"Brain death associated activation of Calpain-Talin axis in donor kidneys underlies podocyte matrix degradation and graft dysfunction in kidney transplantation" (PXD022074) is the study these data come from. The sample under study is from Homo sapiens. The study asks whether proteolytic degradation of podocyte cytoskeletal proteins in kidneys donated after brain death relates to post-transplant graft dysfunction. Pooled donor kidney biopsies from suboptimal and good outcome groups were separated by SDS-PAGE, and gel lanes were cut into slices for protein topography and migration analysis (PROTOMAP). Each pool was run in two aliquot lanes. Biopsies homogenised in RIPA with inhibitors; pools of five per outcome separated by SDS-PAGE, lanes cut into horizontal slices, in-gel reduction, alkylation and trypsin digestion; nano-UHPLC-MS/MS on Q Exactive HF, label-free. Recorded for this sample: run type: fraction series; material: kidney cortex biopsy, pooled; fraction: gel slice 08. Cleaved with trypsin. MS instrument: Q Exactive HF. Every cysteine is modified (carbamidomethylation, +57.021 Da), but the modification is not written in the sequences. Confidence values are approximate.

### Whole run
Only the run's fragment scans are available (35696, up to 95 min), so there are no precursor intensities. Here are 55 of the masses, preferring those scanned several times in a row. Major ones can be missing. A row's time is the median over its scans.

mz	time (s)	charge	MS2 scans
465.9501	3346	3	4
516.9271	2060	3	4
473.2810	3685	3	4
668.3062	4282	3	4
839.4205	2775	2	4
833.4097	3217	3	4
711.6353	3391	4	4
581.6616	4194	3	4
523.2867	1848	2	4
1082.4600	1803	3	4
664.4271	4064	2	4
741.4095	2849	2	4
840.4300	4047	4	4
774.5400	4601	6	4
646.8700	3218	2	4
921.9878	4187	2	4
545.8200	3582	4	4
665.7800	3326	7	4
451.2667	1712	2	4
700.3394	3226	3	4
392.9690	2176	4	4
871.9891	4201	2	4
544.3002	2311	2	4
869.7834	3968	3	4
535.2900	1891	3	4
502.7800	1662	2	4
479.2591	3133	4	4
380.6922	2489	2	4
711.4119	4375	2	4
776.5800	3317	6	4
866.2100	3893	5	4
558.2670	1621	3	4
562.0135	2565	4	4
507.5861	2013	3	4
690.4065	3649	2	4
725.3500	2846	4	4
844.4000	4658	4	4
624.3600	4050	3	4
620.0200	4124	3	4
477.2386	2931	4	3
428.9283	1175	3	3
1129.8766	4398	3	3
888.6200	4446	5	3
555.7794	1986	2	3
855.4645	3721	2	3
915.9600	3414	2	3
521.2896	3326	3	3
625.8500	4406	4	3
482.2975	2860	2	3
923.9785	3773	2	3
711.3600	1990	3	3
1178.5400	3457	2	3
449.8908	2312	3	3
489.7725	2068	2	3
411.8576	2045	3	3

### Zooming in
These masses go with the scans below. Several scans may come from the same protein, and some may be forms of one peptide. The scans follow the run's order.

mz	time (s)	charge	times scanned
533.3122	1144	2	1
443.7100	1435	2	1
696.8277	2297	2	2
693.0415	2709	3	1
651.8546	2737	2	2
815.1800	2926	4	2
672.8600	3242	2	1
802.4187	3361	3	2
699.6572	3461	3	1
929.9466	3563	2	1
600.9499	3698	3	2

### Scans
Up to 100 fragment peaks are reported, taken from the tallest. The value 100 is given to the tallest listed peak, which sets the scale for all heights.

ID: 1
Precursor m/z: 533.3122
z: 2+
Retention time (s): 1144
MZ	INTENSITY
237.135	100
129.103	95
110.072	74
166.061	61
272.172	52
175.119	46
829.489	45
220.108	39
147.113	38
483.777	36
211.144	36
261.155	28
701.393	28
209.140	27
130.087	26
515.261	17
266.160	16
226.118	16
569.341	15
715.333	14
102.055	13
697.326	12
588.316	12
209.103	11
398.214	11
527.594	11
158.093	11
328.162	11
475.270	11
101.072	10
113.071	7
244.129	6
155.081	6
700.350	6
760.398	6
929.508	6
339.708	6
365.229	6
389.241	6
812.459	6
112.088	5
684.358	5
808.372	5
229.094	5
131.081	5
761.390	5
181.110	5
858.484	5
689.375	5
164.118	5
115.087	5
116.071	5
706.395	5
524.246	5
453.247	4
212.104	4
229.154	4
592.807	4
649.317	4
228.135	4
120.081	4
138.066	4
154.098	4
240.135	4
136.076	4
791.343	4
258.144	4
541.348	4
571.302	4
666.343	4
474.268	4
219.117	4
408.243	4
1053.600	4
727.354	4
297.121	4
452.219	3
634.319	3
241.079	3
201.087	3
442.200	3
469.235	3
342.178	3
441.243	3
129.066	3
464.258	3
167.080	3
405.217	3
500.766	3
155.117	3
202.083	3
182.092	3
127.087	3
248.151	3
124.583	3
Best match: VHKINNVNK
Assignment confidence: 99%
Source protein: Alpha-actinin-4 (ACTN4, O43707)
Fragment annotation: y1 (147.113); y2 (261.155); y4 (474.268); y6 (701.393); y7 (829.489); y8++ (483.777); b2 (237.135); b3 (365.229); b6 (706.395); y1-H2O (129.103); y1-NH3 (130.087); y2-NH3 (244.129); y7-NH3 (812.459); b6-NH3 (689.375); a2 (209.140); internal NNV (328.162); internal INN (342.178); internal INNV (441.243); immonium H (110.072)

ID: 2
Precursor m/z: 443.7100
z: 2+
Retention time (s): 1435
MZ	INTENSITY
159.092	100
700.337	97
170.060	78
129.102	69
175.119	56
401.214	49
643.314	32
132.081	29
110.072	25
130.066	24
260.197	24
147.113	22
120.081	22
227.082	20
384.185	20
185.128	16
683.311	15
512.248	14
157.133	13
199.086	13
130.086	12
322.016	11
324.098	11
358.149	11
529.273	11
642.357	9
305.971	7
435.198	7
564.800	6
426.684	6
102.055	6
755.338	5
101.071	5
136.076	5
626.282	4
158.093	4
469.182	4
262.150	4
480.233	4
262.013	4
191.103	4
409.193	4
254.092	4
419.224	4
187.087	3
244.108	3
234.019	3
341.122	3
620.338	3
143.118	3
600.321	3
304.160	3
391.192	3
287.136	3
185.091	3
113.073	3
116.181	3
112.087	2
Best match: WGNQPER
Assignment confidence: 99%
Source protein: NADH-ubiquinone oxidoreductase chain 4 (MT-ND4, P03905)
Fragment annotation: y1 (175.119); y2 (304.160); y3 (401.214); y4 (529.273); y5 (643.314); y6 (700.337); b2 (244.108); b3 (358.149); y1-NH3 (158.093); y2-NH3 (287.136); y3-NH3 (384.185); y4-NH3 (512.248); y5-NH3 (626.282); y6-NH3 (683.311); b3-NH3 (341.122); b4-NH3 (469.182); parent-NH3++ (435.198); immonium Q (101.071); immonium E (102.055); immonium R-NH3 (112.087); immonium W (159.092)

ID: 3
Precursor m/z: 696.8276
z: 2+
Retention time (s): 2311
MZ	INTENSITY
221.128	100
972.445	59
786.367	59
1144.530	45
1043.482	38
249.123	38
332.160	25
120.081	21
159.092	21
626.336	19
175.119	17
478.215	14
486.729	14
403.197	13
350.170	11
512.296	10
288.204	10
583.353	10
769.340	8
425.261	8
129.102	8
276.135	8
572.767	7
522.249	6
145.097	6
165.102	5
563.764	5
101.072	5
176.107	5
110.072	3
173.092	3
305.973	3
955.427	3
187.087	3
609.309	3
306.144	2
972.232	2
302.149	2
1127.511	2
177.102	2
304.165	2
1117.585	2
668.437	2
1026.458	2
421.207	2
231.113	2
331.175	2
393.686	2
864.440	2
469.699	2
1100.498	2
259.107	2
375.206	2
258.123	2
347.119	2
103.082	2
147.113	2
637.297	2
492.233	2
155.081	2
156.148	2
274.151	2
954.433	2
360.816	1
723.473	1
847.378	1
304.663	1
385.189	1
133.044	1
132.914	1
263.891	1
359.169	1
Best match: TFTAWCNSHLR
Assignment confidence: 99%
Source protein: Alpha-actinin-4 (ACTN4, O43707) (or a close relative)
Fragment annotation: y1 (175.119); y2 (288.204); y3 (425.261); y4 (512.296); y5 (626.336); y6 (786.367); y6++ (393.686); y7 (972.445); y7++ (486.729); y8 (1043.482); y8++ (522.249); y9 (1144.530); y9++ (572.767); b2 (249.123); b3 (350.170); b4 (421.207); y5-NH3 (609.309); y5-H2O++ (304.663); y6-NH3 (769.340); y7-H2O (954.433); y7-NH3 (955.427); y7-NH3++ (478.215); y8-NH3 (1026.458); y9-NH3 (1127.511); y9-H2O++ (563.764); y10-H2O++ (637.297); b2-H2O (231.113); b3-H2O (332.160); b4-H2O (403.197); a2 (221.128); internal TA-CO (145.097); internal TA-H2O (155.081); internal TA (173.092); internal AW (258.123); internal WC (347.119); internal TAW (359.169); immonium H (110.072); immonium F (120.081); immonium C(cam) (133.044); immonium W (159.092)

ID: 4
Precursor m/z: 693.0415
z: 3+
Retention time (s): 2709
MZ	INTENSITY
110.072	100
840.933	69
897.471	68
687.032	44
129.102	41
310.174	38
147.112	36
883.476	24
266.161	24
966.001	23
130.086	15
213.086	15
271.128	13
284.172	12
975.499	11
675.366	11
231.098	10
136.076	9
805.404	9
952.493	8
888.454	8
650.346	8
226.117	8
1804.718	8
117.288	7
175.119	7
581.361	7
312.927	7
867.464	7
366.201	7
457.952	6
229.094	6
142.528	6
Best match: (ac)-STLPDADREREAILAIHK
Assignment confidence: 35%
Source protein: Alpha-actinin-4 (ACTN4, O43707), if the peptide is right
Fragment annotation: y1 (147.112); y2 (284.172); y15++ (867.464); b2 (231.098); b14++ (805.404); b15++ (840.933); b16++ (897.471); b17++ (966.001); y1-H2O (129.102); y1-NH3 (130.086); y2-H2O (266.161); b2-H2O (213.086); b16-H2O++ (888.454); parent-H2O+++ (687.032); immonium H (110.072)

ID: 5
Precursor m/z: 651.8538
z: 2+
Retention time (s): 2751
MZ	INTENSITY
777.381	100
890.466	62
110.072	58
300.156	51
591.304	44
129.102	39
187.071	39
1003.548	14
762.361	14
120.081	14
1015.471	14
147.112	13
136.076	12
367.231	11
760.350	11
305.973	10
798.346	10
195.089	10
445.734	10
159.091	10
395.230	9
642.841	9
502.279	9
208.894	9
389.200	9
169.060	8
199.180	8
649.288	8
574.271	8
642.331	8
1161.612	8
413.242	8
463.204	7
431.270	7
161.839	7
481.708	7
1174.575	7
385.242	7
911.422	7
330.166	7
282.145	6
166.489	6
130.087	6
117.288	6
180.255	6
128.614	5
Best match: EGLLLWCQRK
Assignment confidence: 99%
Source protein: Alpha-actinin-4 (ACTN4, O43707) (or a close relative)
Fragment annotation: y1 (147.112); y3 (431.270); y4 (591.304); y5 (777.381); y5++ (389.200); y6 (890.466); y6++ (445.734); y7 (1003.548); y7++ (502.279); b2 (187.071); b3 (300.156); b4 (413.242); y1-H2O (129.102); y1-NH3 (130.087); y4-NH3 (574.271); y5-NH3 (760.350); b2-H2O (169.060); b3-H2O (282.145); b4-H2O (395.230); a4 (385.242); parent-H2O++ (642.841); immonium W (159.091)

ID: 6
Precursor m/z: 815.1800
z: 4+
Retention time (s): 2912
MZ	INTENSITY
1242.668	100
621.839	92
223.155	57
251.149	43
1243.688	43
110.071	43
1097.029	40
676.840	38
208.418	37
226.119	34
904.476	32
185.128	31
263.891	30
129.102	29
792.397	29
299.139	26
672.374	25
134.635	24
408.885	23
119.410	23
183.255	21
Best match: IAESNHIKLSGSN(deam)PYTTVTPQIINSKWEK at M+1
Assignment confidence: 25%
Could also be: IAESN(deam)HIKLSGSNPYTTVTPQIINSKWEK at M+1 25%; IAESNHIKLSGSNPYTTVTPQIINSKWEK at M+2 5%
A deamidated peptide is hard to tell from a heavier isotope of the unmodified one.
Source protein: Alpha-actinin-4 (ACTN4, O43707), if the peptide is right
Fragment annotation (first sequence): y7 (904.476); y10 (1242.668); y10++ (621.839); y11++ (672.374); b2 (185.128); b13++ (676.840); y1-H2O (129.102); internal HI-CO (223.155); internal PQ (226.119); internal HI (251.149); immonium H (110.071)

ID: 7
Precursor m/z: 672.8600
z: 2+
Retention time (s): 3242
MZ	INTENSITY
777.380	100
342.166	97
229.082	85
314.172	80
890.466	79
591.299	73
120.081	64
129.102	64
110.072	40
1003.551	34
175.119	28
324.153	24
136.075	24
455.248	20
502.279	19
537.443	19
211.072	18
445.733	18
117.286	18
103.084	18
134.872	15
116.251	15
Compared with scan 5, this peptide measures about 42.01 Da heavier. Recurring here: scan 5's y4, y5, y6, y6++, y7 and y7++. Shifted by that mass: scan 5's b2 to 229.082, b3 to 342.166, b4 to 455.248.
Best match: (ac)-EGLLLWCQRK
Assignment confidence: 80%
Source protein: Alpha-actinin-4 (ACTN4, O43707) (or a close relative), if the peptide is right
Fragment annotation: y4 (591.299); y5 (777.380); y6 (890.466); y6++ (445.733); y7 (1003.551); y7++ (502.279); b2 (229.082); b3 (342.166); b4 (455.248); y1-H2O (129.102); b2-H2O (211.072); b3-H2O (324.153); a3 (314.172)

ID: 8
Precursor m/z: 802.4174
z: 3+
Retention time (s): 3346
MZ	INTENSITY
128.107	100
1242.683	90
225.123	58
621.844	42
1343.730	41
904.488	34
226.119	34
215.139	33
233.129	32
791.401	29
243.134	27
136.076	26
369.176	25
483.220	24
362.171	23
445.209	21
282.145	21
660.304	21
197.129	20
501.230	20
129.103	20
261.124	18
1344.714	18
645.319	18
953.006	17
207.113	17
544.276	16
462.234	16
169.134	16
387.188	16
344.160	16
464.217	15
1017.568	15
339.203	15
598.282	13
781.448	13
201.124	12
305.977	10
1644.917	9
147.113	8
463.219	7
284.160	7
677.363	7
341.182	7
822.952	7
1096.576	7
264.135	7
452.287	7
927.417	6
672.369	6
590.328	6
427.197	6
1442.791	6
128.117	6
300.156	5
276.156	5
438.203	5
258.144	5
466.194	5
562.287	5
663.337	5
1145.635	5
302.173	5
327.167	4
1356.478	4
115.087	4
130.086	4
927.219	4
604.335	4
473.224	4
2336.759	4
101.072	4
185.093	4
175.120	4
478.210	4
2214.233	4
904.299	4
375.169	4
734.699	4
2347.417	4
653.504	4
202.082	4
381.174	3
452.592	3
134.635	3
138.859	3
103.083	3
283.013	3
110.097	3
Best match: (ac)-LSGSNPYTTVTPQIINSKWEK
Assignment confidence: 90%
Source protein: Alpha-actinin-4 (ACTN4, O43707)
Fragment annotation: y1 (147.113); y2 (276.156); y3 (462.234); y4 (590.328); y5 (677.363); y6 (791.401); y7 (904.488); y8 (1017.568); y9 (1145.635); y10 (1242.683); y10++ (621.844); y11 (1343.730); y11++ (672.369); y12 (1442.791); y14++ (822.952); y16++ (953.006); b2 (243.134); b3 (300.156); b4 (387.188); b5 (501.230); b6 (598.282); y1-H2O (129.103); y1-NH3 (130.086); y2-H2O (258.144); y3-NH3 (445.209); b2-H2O (225.123); b3-H2O (282.145); b4-H2O (369.176); b5-H2O (483.220); a1 (128.107); a2 (215.139); internal TV (201.124); internal SN (202.082); internal PQ (226.119); internal PY-CO (233.129); internal PY (261.124); internal TTV-H2O (284.160); internal TTV (302.173); internal TPQ (327.167); internal PQI (339.203); internal PYT-H2O (344.160); internal PYT (362.171); internal NPY (375.169); internal PQII (452.287); internal PYTT (463.219); internal PYTTV (562.287); internal PYTTVT (663.337); immonium Q (101.072); immonium Y (136.076)

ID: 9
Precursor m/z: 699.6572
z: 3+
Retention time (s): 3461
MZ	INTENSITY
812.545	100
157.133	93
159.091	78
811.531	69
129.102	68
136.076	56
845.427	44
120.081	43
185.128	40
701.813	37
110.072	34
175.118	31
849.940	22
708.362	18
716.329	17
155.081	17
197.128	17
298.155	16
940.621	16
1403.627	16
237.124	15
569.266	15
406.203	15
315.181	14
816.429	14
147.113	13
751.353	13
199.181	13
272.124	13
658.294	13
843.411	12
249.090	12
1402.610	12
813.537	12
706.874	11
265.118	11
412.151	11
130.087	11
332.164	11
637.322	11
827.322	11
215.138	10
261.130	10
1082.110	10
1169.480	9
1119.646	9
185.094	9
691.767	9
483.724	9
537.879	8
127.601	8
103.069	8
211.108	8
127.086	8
Best match: AIM(ox)TYVSCYYHAFAGAQK
Assignment confidence: 90%
Source protein: a variant or close relative of Alpha-actinin-4 (ACTN4, O43707)
Fragment annotation: y1 (147.113); y11++ (658.294); y12 (1402.610); y12++ (701.813); y13++ (751.353); b2 (185.128); b3 (332.164); y1-H2O (129.102); y1-NH3 (130.087); a2 (157.133); internal M(ox)TY (412.151); immonium H (110.072); immonium F (120.081); immonium Y (136.076)

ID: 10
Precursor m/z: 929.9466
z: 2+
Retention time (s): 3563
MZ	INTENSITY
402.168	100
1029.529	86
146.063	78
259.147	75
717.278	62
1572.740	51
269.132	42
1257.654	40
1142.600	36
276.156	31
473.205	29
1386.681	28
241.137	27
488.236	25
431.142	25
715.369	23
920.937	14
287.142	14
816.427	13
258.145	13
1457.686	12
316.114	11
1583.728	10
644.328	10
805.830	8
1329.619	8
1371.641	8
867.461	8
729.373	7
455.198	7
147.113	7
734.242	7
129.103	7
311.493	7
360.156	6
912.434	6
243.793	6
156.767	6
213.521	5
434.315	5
Best match: (ac)-MLDAEDIVNTARPDEK
Assignment confidence: 80%
Source protein: Alpha-actinin-4 (ACTN4, O43707), if the peptide is right
Fragment annotation: y1 (147.113); y2 (276.156); y4 (488.236); y5 (644.328); y6 (715.369); y7 (816.427); y9 (1029.529); y10 (1142.600); y11 (1257.654); y12 (1386.681); y13++ (729.373); y14 (1572.740); b2 (287.142); b3 (402.168); b4 (473.205); b6 (717.278); b12 (1371.641); b14 (1583.728); y1-H2O (129.103); y2-H2O (258.145); b2-H2O (269.132); b4-H2O (455.198); a1 (146.063); a2 (259.147); parent-H2O++ (920.937); internal DAE (316.114); internal DAED (431.142)

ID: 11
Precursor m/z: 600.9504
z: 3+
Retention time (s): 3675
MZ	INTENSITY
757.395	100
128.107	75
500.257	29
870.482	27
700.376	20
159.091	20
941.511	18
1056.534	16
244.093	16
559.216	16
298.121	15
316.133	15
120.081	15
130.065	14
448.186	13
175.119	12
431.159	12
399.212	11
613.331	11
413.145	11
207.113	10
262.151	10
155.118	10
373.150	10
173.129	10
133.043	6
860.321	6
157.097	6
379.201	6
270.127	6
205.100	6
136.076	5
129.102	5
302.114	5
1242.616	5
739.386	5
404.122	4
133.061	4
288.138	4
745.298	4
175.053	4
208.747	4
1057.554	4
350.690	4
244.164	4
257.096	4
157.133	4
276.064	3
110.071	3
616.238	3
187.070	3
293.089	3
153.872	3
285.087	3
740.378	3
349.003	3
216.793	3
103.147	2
Best match: (ac)-ICDQWDALGSLTHSR
Assignment confidence: 90%
Source protein: Alpha-actinin-4 (ACTN4, O43707)
Fragment annotation: y1 (175.119); y2 (262.151); y3 (399.212); y4 (500.257); y5 (613.331); y6 (700.376); y6++ (350.690); y7 (757.395); y7++ (379.201); y8 (870.482); y9 (941.511); y10 (1056.534); y11 (1242.616); b2 (316.133); b3 (431.159); b4 (559.216); b5 (745.298); b6 (860.321); y7-H2O (739.386); y7-NH3 (740.378); b2-H2O (298.121); b3-H2O (413.145); a1 (128.107); a2 (288.138); internal DA (187.070); internal DQ (244.093); internal CD (276.064); internal WD (302.114); internal WDA (373.150); internal CDQ (404.122); immonium H (110.071); immonium C(cam) (133.043); immonium W (159.091)

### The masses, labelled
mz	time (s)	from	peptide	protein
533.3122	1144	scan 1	VHKINNVNK	ACTN4
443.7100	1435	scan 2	WGNQPER	MT-ND4
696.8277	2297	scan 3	TFTAWCNSHLR	ACTN4 (or a close relative)
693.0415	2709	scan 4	(ac)-STLPDADREREAILAIHK (only a guess)	ACTN4, if the peptide is right
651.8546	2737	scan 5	EGLLLWCQRK	ACTN4 (or a close relative)
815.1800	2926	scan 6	IAESNHIKLSGSN(deam)PYTTVTPQIINSKWEK at M+1 (only a guess)	ACTN4, if the peptide is right
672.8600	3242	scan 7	(ac)-EGLLLWCQRK (uncertain)	ACTN4 (or a close relative), if the peptide is right
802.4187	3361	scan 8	(ac)-LSGSNPYTTVTPQIINSKWEK	ACTN4
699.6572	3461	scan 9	AIM(ox)TYVSCYYHAFAGAQK	a variant or close relative of ACTN4
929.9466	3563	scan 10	(ac)-MLDAEDIVNTARPDEK (uncertain)	ACTN4, if the peptide is right
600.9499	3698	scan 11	(ac)-ICDQWDALGSLTHSR	ACTN4

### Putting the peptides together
- Scans 1, 3, 5, 8, 9 and 11: 6 peptides of Alpha-actinin-4 (ACTN4, O43707) or of its close relatives. Scans 4, 6, 7 and 10 may belong here too.